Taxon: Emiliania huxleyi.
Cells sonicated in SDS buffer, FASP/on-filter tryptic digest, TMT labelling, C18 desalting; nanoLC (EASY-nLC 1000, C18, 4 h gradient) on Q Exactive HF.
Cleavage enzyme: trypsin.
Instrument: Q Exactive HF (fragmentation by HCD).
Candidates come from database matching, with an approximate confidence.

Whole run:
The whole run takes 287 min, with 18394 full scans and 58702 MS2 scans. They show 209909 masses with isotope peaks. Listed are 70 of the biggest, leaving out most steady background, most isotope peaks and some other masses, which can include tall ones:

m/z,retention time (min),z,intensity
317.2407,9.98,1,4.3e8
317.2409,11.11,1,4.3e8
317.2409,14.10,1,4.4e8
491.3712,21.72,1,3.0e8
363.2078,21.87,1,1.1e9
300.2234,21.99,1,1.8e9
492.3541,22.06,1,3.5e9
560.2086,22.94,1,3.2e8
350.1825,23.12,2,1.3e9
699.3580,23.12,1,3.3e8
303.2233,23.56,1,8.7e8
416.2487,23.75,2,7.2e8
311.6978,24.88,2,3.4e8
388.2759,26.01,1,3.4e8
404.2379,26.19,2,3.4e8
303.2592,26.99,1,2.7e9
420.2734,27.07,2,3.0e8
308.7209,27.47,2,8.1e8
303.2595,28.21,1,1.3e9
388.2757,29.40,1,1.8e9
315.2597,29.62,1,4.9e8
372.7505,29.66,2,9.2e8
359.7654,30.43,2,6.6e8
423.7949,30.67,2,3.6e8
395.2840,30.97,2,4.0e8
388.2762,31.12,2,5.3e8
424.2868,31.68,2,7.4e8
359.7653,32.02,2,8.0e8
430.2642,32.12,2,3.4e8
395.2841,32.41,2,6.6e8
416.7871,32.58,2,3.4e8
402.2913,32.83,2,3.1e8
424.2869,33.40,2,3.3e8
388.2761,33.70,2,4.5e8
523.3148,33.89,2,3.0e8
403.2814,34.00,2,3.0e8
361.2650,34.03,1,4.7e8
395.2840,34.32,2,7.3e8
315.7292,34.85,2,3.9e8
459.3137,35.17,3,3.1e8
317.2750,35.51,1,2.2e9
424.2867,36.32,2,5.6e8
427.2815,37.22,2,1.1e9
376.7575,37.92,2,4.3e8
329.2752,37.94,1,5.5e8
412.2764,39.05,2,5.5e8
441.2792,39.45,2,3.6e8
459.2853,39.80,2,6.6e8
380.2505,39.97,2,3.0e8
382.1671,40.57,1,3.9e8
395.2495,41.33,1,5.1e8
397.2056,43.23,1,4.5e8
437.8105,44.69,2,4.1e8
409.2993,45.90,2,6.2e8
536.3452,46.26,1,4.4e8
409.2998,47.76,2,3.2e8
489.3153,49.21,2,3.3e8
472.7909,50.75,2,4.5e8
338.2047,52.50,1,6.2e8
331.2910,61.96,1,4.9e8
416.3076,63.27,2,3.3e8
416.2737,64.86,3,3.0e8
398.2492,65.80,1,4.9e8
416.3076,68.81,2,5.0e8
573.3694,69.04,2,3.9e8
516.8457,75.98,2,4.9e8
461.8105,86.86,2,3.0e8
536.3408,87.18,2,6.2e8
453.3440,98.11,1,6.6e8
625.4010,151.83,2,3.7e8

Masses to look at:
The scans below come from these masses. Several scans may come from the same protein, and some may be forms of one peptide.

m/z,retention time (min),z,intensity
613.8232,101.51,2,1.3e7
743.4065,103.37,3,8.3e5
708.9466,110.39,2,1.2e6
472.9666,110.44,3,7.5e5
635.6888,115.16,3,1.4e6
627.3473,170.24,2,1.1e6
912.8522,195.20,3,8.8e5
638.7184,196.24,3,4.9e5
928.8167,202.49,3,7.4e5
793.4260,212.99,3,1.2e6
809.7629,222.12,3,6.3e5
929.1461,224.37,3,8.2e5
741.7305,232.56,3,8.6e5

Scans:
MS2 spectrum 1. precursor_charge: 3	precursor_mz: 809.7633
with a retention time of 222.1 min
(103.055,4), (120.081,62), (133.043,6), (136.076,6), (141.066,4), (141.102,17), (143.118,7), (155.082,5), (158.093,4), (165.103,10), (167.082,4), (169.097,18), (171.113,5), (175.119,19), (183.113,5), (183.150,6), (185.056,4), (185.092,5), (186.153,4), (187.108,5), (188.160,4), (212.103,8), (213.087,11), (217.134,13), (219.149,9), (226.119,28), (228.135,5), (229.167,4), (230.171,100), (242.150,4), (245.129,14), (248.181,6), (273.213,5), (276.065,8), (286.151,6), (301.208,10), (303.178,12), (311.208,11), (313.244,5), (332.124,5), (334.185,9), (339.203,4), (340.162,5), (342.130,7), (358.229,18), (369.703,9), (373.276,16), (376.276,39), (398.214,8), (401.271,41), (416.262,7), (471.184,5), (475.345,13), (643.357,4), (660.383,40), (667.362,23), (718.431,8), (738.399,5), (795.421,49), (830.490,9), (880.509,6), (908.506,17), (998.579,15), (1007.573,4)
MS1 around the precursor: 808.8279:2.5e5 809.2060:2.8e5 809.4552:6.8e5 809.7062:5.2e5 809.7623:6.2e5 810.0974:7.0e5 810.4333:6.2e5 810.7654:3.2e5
Match: [TMT6plex]-AGPPDAGIVFC[Carbamidomethyl]DPAGLPFIQR 0.99
Peaks accounted for:
- tag ion, 230.171
- Imm-F, 120.081
- b(7), 795.421
- y(5), 660.383
- int(PAG), 226.119
- b(5), 667.362
- y(1), 175.119
- b(2), 358.229
- b(8), 908.506
- y(9), 998.579
- y(2), 303.178
- b(1), 301.208
- y(7), 830.490
- y(3), 416.262
- Imm-C(cam), 133.043
- a(8), 880.509
- y(2)-NH3, 286.151
- a(1), 273.213
- b(6), 738.399
- y(1)-NH3, 158.093
- y(5)-NH3, 643.357
- int(PAGL), 339.203
- int(AGI), 242.150
- b(9), 1007.573

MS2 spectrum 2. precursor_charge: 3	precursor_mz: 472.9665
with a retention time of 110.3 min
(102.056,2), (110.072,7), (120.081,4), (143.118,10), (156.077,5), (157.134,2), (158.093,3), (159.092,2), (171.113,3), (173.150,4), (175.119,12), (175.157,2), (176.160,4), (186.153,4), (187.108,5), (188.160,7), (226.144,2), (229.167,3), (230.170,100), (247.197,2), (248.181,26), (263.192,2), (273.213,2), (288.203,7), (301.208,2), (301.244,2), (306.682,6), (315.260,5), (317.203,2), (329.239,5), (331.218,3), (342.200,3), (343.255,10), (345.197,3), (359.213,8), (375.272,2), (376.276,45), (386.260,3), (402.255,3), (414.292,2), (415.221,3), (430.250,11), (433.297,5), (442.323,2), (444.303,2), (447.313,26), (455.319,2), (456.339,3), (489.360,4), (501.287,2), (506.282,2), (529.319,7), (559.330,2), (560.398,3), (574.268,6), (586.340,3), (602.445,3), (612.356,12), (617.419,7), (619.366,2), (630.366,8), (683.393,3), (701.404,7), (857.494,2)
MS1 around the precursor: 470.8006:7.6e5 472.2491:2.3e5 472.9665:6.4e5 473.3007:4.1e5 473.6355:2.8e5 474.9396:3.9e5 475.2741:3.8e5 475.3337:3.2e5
Match: [TMT6plex]-EAVTAVGLAK[TMT6plex] 0.99
Peaks accounted for:
- tag ion, 230.170
- y(1), 376.276
- y(2), 447.313
- b(4)-H2O, 612.356
- b(2), 430.250
- b(1), 359.213
- b(4), 630.366
- b(3), 529.319
- y(4), 617.419
- b(5), 701.404
- y(3), 560.398
- b(5)-H2O, 683.393
- a(2), 402.255
- a(1), 331.218
- b(7), 857.494
- Imm-E, 102.056

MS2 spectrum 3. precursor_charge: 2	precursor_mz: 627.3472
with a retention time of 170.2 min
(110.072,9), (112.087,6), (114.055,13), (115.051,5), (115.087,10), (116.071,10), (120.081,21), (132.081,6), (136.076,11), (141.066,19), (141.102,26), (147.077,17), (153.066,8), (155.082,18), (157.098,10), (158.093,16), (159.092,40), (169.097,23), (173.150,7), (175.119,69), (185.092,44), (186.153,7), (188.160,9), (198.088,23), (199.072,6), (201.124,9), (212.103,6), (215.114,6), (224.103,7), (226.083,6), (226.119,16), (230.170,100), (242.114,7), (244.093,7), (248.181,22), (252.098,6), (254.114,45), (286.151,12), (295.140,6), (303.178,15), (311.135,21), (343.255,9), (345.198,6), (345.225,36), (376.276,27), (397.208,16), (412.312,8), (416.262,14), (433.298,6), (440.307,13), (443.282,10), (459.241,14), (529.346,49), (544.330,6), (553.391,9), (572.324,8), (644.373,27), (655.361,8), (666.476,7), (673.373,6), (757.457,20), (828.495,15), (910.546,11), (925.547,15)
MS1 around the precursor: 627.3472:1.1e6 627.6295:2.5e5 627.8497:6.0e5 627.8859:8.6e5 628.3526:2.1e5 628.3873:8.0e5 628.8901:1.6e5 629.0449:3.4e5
Match: [Acetyl]-AASGPALDLLQR 0.99
Peaks accounted for:
- y(1), 175.119
- y(4), 529.346
- b(3)-H2O, 254.114
- b(2), 185.092
- y(5), 644.373
- b(4)-H2O, 311.135
- y(6), 757.457
- int(GPA), 226.119
- int(PALD), 397.208
- y(1)-NH3, 158.093
- y(2), 303.178
- y(7), 828.495
- y(8), 925.547
- y(3), 416.262
- b(1), 114.055
- y(2)-NH3, 286.151
- a(2), 157.098
- int(SGP-H2O), 224.103
- int(SGP), 242.114
- Imm-R-NH3, 112.087

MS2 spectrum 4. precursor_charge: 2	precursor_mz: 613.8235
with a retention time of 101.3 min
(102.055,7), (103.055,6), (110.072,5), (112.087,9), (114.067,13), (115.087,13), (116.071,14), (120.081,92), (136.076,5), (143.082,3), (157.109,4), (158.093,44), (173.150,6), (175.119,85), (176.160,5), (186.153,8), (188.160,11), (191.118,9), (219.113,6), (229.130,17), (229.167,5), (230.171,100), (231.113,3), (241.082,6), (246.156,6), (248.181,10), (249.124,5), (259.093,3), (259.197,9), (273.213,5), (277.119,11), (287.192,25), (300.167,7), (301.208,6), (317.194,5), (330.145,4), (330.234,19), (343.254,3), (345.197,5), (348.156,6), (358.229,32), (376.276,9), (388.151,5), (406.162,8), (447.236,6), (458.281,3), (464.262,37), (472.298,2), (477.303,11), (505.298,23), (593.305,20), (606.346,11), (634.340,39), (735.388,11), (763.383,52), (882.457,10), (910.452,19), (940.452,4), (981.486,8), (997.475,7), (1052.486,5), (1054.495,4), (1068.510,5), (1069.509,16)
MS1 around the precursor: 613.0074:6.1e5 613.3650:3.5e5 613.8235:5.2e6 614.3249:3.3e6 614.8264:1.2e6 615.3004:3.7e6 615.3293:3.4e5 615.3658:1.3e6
Match: [TMT6plex]-GAFEEFAAR 0.99
Peaks accounted for:
- tag ion, 230.171
- Imm-F, 120.081
- y(1), 175.119
- b(5), 763.383
- y(1)-NH3, 158.093
- b(4), 634.340
- y(4), 464.262
- b(2), 358.229
- b(1), 287.192
- b(3), 505.298
- y(5), 593.305
- a(2), 330.234
- b(6), 910.452
- y(2)-NH3, 229.130
- int(AA-CO), 115.087
- a(5), 735.388
- a(4), 606.346
- int(FE), 277.119
- a(3), 477.303
- a(6), 882.457
- a(1), 259.197
- Imm-R-NH3, 112.087
- int(AF-CO), 191.118
- int(FEE), 406.162
- b(7), 981.486
- Imm-E, 102.055
- y(3)-NH3, 300.167
- int(AF), 219.113
- int(EE-H2O), 241.082
- int(AFE), 348.156
- y(4)-NH3, 447.236
- y(2), 246.156
- y(3), 317.194
- int(FEE-H2O), 388.151
- int(FE-CO), 249.124
- int(AFE-H2O), 330.145
- y(1)-H2O, 157.109
- y(8), 940.452
- int(EE), 259.093
- int(AA), 143.082

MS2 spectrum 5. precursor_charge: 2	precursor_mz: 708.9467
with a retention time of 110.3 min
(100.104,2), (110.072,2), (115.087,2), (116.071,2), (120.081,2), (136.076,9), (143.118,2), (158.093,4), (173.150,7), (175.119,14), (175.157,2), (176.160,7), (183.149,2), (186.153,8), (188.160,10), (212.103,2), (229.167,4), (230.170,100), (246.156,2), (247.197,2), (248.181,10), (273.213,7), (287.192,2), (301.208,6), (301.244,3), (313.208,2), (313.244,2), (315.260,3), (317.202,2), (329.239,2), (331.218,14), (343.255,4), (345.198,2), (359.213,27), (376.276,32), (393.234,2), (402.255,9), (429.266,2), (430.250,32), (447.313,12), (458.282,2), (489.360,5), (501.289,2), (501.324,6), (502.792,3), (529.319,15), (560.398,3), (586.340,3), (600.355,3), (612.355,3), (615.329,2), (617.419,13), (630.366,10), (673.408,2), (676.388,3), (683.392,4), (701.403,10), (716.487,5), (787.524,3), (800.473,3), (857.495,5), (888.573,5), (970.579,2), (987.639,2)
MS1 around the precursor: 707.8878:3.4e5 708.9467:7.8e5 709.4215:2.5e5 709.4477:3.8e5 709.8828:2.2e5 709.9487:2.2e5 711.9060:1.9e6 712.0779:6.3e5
The same neutral mass as scan 2, in a different charge state and at about the same time. Shared peaks include that scan's b(3), b(4), b(5), b(7), y(1), y(2), y(3) and y(4).
Match: [TMT6plex]-EAVTAVGLAK[TMT6plex] 0.99
Peaks accounted for:
- tag ion, 230.170
- b(2), 430.250
- y(1), 376.276
- b(1), 359.213
- b(3), 529.319
- a(1), 331.218
- y(4), 617.419
- y(2), 447.313
- b(4), 630.366
- b(5), 701.403
- a(2), 402.255
- a(3), 501.324
- b(7), 857.495
- y(7), 888.573
- y(5), 716.487
- b(5)-H2O, 683.392
- b(4)-H2O, 612.355
- b(6), 800.473
- y(3), 560.398
- y(6), 787.524
- b(8), 970.579
- a(5), 673.408
- y(8), 987.639

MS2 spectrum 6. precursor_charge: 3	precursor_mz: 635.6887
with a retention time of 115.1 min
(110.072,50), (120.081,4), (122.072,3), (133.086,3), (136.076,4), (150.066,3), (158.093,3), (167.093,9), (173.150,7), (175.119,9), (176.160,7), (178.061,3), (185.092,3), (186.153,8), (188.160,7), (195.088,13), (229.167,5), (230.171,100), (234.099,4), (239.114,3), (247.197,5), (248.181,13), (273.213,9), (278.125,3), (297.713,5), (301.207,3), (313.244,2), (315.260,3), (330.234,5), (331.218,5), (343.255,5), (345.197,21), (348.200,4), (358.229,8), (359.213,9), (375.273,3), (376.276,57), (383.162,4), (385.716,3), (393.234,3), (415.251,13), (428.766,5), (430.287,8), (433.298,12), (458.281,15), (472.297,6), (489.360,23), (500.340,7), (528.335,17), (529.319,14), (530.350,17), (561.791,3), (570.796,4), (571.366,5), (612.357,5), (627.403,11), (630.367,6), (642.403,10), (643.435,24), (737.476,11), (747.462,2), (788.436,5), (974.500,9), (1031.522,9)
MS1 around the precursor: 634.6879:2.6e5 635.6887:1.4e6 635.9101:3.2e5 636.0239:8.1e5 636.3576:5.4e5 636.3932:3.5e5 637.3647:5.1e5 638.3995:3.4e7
Match: [TMT6plex]-DIATTGADGHTFLK[TMT6plex] 0.99
Peaks accounted for:
- tag ion, 230.171
- y(1), 376.276
- Imm-H, 110.072
- y(2), 489.360
- b(1), 345.197
- b(2), 458.281
- b(3), 529.319
- y(4), 737.476
- b(8), 974.500
- b(9), 1031.522
- a(2), 430.287
- b(4), 630.367
- y(5)-H2O²⁺, 428.766
- b(4)-H2O, 612.357
- b(6), 788.436
- Imm-F, 120.081

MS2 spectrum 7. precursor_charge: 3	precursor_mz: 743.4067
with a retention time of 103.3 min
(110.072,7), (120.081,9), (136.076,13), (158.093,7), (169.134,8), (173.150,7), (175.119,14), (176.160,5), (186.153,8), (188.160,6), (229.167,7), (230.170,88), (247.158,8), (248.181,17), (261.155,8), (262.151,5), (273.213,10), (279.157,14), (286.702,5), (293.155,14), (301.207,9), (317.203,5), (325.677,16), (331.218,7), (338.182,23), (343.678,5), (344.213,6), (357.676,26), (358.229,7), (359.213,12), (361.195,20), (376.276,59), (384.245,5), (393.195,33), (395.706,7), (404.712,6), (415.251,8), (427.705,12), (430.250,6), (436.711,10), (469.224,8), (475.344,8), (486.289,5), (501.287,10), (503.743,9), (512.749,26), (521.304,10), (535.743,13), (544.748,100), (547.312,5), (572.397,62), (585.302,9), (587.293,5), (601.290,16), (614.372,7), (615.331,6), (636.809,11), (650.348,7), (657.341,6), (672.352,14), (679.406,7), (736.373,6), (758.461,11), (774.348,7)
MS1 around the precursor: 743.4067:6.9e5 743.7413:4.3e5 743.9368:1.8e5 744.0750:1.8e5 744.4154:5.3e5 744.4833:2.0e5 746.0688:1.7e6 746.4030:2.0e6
Match: [TMT6plex]-M[Oxidation]AHEASTDLAVVGEPVK[TMT6plex] 0.99
Peaks accounted for:
- b(8)²⁺, 544.748
- tag ion, 230.170
- y(3), 572.397
- y(1), 376.276
- b(5)²⁺, 393.195
- b(4)²⁺, 357.676
- b(9)²⁺, 601.290
- b(3)²⁺, 293.155
- b(8)-H2O²⁺, 535.743
- b(6)-H2O²⁺, 427.705
- b(10)²⁺, 636.809
- y(5), 758.461
- b(6)²⁺, 436.711
- b(3)-CH4SO, 521.304
- b(3), 585.302
- y(2), 475.344
- Imm-H, 110.072
- b(4)-CH4SO, 650.348
- b(2)-CH4SO, 384.245
- y(3)²⁺, 286.702

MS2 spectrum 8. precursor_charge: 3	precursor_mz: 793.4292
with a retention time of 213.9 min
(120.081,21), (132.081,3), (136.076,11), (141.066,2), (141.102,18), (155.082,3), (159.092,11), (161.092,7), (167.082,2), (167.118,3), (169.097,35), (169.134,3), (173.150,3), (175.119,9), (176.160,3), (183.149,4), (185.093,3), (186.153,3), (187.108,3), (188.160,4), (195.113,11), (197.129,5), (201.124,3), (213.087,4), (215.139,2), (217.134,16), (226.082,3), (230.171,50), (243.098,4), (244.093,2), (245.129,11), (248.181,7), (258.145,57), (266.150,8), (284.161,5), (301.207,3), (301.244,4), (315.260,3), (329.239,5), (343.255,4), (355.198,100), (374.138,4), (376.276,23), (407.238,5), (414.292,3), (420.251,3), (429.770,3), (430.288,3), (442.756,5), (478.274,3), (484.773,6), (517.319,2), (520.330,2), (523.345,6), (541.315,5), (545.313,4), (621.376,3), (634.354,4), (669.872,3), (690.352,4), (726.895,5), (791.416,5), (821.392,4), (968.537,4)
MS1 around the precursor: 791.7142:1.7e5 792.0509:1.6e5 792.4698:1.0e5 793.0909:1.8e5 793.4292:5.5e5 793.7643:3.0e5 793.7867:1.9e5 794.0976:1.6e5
Match: [TMT6plex]-RQPVEEIWANEVPFVPPAA 0.99
Peaks accounted for:
- y(4), 355.198
- y(3), 258.145
- tag ion, 230.171
- int(PA), 169.097
- Imm-F, 120.081
- int(PA-CO), 141.102
- int(PF-CO), 217.134
- int(PF), 245.129
- Imm-W, 159.092
- int(PP), 195.113
- int(PPA), 266.150
- y(2), 161.092
- b(6)²⁺, 484.773
- b(10)²⁺, 726.895
- b(11)²⁺, 791.416
- b(7)²⁺, 541.315
- int(PV), 197.129
- b(8)²⁺, 634.354
- b(6), 968.537
- b(9)²⁺, 669.872
- int(PV-CO), 169.134
- int(NE-H2O), 226.082
- b(5)²⁺, 420.251
- int(PP-CO), 167.118
- int(NE), 244.093

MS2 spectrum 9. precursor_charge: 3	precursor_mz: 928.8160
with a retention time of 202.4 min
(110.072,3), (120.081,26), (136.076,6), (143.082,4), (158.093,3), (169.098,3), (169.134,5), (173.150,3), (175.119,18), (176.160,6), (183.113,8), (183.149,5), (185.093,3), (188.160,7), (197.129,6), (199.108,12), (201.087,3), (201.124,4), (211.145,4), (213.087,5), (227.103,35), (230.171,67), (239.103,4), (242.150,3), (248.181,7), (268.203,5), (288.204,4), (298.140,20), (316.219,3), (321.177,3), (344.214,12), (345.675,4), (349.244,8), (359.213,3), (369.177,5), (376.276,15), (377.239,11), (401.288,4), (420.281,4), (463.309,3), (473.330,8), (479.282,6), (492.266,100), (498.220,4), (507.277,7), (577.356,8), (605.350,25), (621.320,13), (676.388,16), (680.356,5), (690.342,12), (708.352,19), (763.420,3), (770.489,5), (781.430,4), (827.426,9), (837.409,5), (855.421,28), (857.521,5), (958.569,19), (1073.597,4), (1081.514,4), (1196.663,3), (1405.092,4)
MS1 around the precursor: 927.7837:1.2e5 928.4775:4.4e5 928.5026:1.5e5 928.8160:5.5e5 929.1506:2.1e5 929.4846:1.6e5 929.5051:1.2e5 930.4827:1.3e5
Match: [TMT6plex]-NYNSFPEAAEVM[Oxidation]LDTSGALQLIR 0.90
Peaks accounted for:
- tag ion, 230.171
- b(5), 855.421
- Imm-F, 120.081
- int(PEA), 298.140
- y(9), 958.569
- b(4), 708.352
- y(1), 175.119
- b(3), 621.320
- b(1), 344.214
- b(4)-H2O, 690.342
- y(7)-NH3²⁺, 377.239
- a(5), 827.426
- b(2), 507.277
- Imm-Y, 136.076
- a(2), 479.282
- a(4), 680.356
- int(PEAA), 369.177
- y(8), 857.521
- y(7), 770.489
- b(5)-H2O, 837.409
- y(10), 1073.597
- y(2), 288.204
- b(7), 1081.514
- int(PEAAE), 498.220
- y(3), 401.288
- a(1), 316.219
- y(1)-NH3, 158.093
- int(GAL), 242.150

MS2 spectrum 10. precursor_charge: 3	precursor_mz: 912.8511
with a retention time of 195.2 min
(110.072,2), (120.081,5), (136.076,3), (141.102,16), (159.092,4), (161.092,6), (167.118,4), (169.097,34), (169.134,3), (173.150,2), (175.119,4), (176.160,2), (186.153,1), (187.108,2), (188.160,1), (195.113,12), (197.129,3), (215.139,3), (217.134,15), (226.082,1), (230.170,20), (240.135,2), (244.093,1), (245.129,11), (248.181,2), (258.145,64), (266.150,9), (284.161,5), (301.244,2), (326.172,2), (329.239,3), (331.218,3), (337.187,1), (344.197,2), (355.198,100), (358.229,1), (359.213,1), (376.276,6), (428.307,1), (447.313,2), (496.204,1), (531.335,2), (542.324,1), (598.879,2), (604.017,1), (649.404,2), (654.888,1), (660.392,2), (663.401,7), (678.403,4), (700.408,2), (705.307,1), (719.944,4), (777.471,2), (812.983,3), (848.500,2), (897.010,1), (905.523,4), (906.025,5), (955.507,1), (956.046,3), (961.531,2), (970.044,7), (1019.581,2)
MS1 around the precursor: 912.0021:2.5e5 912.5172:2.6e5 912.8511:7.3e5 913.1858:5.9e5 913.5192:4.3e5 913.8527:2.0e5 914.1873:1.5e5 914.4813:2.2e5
Match: [TMT6plex]-K[TMT6plex]RQPVEEIWANEVPFVPPAA at M+1 0.99
Peaks accounted for:
- y(4), 355.198
- y(3), 258.145
- int(PA), 169.097
- tag ion, 230.170
- int(PA-CO), 141.102
- int(PF-CO), 217.134
- int(PP), 195.113
- int(PF), 245.129
- int(PPA), 266.150
- b(12)²⁺, 970.044
- b(7)²⁺, 663.401
- y(2), 161.092
- b(11)²⁺ iso1, 906.025
- Imm-F, 120.081
- Imm-W, 159.092
- b(11)²⁺, 905.523
- b(8)²⁺, 719.944
- int(PP-CO), 167.118
- int(PV), 197.129
- int(PV-CO), 169.134
- b(9)²⁺, 812.983
- b(10)²⁺, 848.500
- b(6)²⁺, 598.879
- y(3)-H2O, 240.135
- b(13)²⁺, 1019.581
- int(PVE), 326.172
- int(VPF), 344.197
- b(12)-NH3²⁺, 961.531
- int(NE-H2O), 226.082
- b(7)-NH3²⁺, 654.888
- int(NE), 244.093
- y(4)-H2O, 337.187
- b(11)-NH3²⁺, 897.010

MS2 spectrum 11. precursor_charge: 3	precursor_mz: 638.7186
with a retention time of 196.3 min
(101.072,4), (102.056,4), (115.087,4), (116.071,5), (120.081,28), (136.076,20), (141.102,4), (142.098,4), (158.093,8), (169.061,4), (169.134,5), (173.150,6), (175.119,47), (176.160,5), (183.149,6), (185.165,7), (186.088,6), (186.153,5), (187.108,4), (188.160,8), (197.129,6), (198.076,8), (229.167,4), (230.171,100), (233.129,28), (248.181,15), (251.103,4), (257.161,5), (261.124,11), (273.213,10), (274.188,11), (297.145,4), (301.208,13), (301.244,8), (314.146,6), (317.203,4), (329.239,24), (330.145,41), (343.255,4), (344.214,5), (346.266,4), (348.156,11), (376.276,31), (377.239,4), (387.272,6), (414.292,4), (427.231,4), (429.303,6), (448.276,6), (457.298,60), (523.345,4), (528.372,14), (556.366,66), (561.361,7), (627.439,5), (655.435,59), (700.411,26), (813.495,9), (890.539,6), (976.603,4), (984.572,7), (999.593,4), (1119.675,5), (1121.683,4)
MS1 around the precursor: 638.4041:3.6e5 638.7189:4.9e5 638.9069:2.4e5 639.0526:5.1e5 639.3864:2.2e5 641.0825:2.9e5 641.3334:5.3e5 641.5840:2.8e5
Match: [TMT6plex]-VQVVPYSVLGQQLVR 0.99
Peaks accounted for:
- tag ion, 230.171
- b(3), 556.366
- b(2), 457.298
- b(4), 655.435
- y(1), 175.119
- int(PYS-H2O), 330.145
- int(PY-CO), 233.129
- y(6), 700.411
- b(1), 329.239
- Imm-Y, 136.076
- a(3), 528.372
- y(2), 274.188
- int(PY), 261.124
- int(PYS), 348.156
- y(7), 813.495
- a(1), 301.244
- y(1)-NH3, 158.093
- b(7)-H2O, 984.572
- y(8)-NH3²⁺, 448.276
- int(VP), 197.129
- int(GQ), 186.088
- int(GQQ), 314.146
- a(2), 429.303
- y(3), 387.272
- int(VP-CO), 169.134
- y(2)-NH3, 257.161
- a(4), 627.439
- Imm-Q, 101.072
- int(LGQQ), 427.231
- y(9), 999.593
- int(YS), 251.103
- int(SV), 187.108

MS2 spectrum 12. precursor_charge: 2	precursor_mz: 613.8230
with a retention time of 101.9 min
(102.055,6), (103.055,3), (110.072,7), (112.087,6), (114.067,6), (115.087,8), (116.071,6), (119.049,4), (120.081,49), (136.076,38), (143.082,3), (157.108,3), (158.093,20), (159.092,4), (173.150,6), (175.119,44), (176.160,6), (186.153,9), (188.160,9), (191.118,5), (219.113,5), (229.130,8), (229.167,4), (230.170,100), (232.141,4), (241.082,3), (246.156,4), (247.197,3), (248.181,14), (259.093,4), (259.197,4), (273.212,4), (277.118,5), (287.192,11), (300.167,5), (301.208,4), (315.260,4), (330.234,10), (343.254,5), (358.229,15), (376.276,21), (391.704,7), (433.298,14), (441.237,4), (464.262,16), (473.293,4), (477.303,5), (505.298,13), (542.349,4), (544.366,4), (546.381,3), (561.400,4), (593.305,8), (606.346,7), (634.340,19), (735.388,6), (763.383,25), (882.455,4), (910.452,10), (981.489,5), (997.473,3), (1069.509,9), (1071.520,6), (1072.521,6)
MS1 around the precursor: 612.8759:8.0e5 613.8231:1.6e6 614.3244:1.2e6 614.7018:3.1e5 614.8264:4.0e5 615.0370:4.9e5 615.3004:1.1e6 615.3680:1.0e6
The same precursor as scan 4. Recurring here: that scan's b(4), b(5), b(6), b(7), y(1), y(2), y(4) and y(5).
Match: [TMT6plex]-GAFEEFAAR 0.99
Peaks accounted for:
- tag ion, 230.170
- Imm-F, 120.081
- y(1), 175.119
- b(5), 763.383
- y(1)-NH3, 158.093
- b(4), 634.340
- y(4), 464.262
- b(2), 358.229
- b(3), 505.298
- b(1), 287.192
- a(2), 330.234
- b(6), 910.452
- y(5), 593.305
- int(AA-CO), 115.087
- y(2)-NH3, 229.130
- a(4), 606.346
- Imm-E, 102.055
- a(5), 735.388
- Imm-R-NH3, 112.087
- y(3)-NH3, 300.167
- b(7), 981.489
- a(3), 477.303
- int(AF), 219.113
- int(FE), 277.118
- int(AF-CO), 191.118
- a(1), 259.197
- y(2), 246.156
- a(6), 882.455
- int(EE), 259.093
- int(AA), 143.082
- int(EE-H2O), 241.082
- y(1)-H2O, 157.108

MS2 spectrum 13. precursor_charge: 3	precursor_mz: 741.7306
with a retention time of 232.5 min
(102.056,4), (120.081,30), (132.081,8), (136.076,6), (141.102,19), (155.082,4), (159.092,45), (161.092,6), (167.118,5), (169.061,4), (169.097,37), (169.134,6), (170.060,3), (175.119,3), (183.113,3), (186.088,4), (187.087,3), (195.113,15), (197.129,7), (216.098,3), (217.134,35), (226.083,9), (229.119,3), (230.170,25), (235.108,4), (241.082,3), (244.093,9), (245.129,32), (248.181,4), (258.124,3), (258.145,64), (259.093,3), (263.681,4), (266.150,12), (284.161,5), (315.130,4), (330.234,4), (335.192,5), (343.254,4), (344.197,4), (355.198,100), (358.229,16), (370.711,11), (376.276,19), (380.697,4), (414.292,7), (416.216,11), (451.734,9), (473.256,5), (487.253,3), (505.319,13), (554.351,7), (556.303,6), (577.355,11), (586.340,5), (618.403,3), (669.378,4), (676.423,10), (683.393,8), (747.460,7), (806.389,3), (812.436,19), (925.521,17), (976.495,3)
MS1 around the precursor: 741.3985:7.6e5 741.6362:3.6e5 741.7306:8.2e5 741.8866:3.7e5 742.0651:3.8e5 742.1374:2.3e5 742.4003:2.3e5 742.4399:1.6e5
Match: [TMT6plex]-QPVEEIWANEVPFVPPAA at M+1 0.90
Peaks accounted for:
- y(4), 355.198
- y(3), 258.145
- Imm-W, 159.092
- int(PA), 169.097
- int(PF-CO), 217.134
- int(PF), 245.129
- Imm-F, 120.081
- tag ion, 230.170
- b(5), 812.436
- int(PA-CO), 141.102
- b(6), 925.521
- b(1), 358.229
- int(PP), 195.113
- int(PPA), 266.150
- int(NE), 244.093
- int(NE-H2O), 226.083
- b(4), 683.393
- int(PV), 197.129
- b(3), 554.351
- y(2), 161.092
- int(PV-CO), 169.134
- int(PP-CO), 167.118
- int(AN), 186.088
- a(1), 330.234
- int(VPF), 344.197
- Imm-E, 102.056
- int(ANE), 315.130
- int(VE), 229.119
- int(NE-CO), 216.098
- int(EE), 259.093
- int(EE-H2O), 241.082
- int(WA), 258.124

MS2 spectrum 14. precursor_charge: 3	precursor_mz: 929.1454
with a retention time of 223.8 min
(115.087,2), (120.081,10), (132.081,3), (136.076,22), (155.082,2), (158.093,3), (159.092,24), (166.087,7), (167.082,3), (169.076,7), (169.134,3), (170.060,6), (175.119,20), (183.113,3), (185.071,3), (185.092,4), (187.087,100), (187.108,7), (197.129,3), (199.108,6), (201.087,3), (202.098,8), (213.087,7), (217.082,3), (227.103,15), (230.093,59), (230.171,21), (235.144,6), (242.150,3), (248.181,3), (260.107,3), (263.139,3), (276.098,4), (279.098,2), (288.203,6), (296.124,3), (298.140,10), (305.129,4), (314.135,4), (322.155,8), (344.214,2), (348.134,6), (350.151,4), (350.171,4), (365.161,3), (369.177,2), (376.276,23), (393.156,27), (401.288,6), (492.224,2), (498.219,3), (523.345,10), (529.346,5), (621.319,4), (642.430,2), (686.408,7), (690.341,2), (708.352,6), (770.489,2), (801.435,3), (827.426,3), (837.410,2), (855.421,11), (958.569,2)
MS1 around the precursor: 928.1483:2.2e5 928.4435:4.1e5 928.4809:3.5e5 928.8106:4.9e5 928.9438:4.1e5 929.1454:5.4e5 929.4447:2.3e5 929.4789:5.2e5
Match: [TMT6plex]-NYNSFPEAAEVM[Oxidation]LDTSGALQLIR at M+1 0.98
Peaks accounted for:
- Imm-Y, 136.076
- tag ion, 230.171
- y(1), 175.119
- b(5), 855.421
- Imm-F, 120.081
- y(3), 401.288
- y(2), 288.203
- b(4), 708.352
- y(4), 529.346
- b(3), 621.319
- a(5), 827.426
- y(1)-NH3, 158.093
- b(1), 344.214
- b(4)-H2O, 690.341
- y(9), 958.569
- y(7), 770.489
- y(5), 642.430
- b(5)-H2O, 837.410

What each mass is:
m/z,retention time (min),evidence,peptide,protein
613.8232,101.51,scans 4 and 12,[TMT6plex]-GAFEEFAAR,Diaminopimelate decarboxylase (A0A7S3RWT4)
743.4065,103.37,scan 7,[TMT6plex]-M[Oxidation]AHEASTDLAVVGEPVK[TMT6plex],Diaminopimelate decarboxylase (A0A7S3RWT4)
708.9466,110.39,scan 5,[TMT6plex]-EAVTAVGLAK[TMT6plex],Macro domain-containing protein (R1CVJ0)
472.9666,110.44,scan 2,[TMT6plex]-EAVTAVGLAK[TMT6plex],Macro domain-containing protein (R1CVJ0)
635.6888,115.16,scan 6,[TMT6plex]-DIATTGADGHTFLK[TMT6plex],Diaminopimelate decarboxylase (A0A7S3RWT4)
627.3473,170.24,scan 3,[Acetyl]-AASGPALDLLQR,Macro domain-containing protein (R1CVJ0)
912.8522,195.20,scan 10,[TMT6plex]-K[TMT6plex]RQPVEEIWANEVPFVPPAA at M+1,Diaminopimelate decarboxylase (A0A7S3RWT4)
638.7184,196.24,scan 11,[TMT6plex]-VQVVPYSVLGQQLVR,Macro domain-containing protein (R1CVJ0)
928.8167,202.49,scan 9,[TMT6plex]-NYNSFPEAAEVM[Oxidation]LDTSGALQLIR,Diaminopimelate decarboxylase (A0A7S3RWT4)
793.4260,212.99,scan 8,[TMT6plex]-RQPVEEIWANEVPFVPPAA,Diaminopimelate decarboxylase (A0A7S3RWT4)
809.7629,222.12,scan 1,[TMT6plex]-AGPPDAGIVFC[Carbamidomethyl]DPAGLPFIQR,Macro domain-containing protein (R1CVJ0)
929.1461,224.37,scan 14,[TMT6plex]-NYNSFPEAAEVM[Oxidation]LDTSGALQLIR at M+1,Diaminopimelate decarboxylase (A0A7S3RWT4)
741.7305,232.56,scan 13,[TMT6plex]-QPVEEIWANEVPFVPPAA at M+1,Diaminopimelate decarboxylase (A0A7S3RWT4)

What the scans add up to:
- Scans 1, 2, 3, 5 and 11: 4 peptides of Macro domain-containing protein (EMIHUDRAFT_453465, R1CVJ0). These scans cover residues 2-28, 36-56 and 87-96 of its 310 residues.
- Scans 4, 6, 7, 8, 9, 10, 12, 13 and 14: 7 peptides of Diaminopimelate decarboxylase (EHUX00137_LOCUS9586, A0A7S3RWT4). These scans cover residues 292-317, 345-358 and 451-493 of its 493 residues.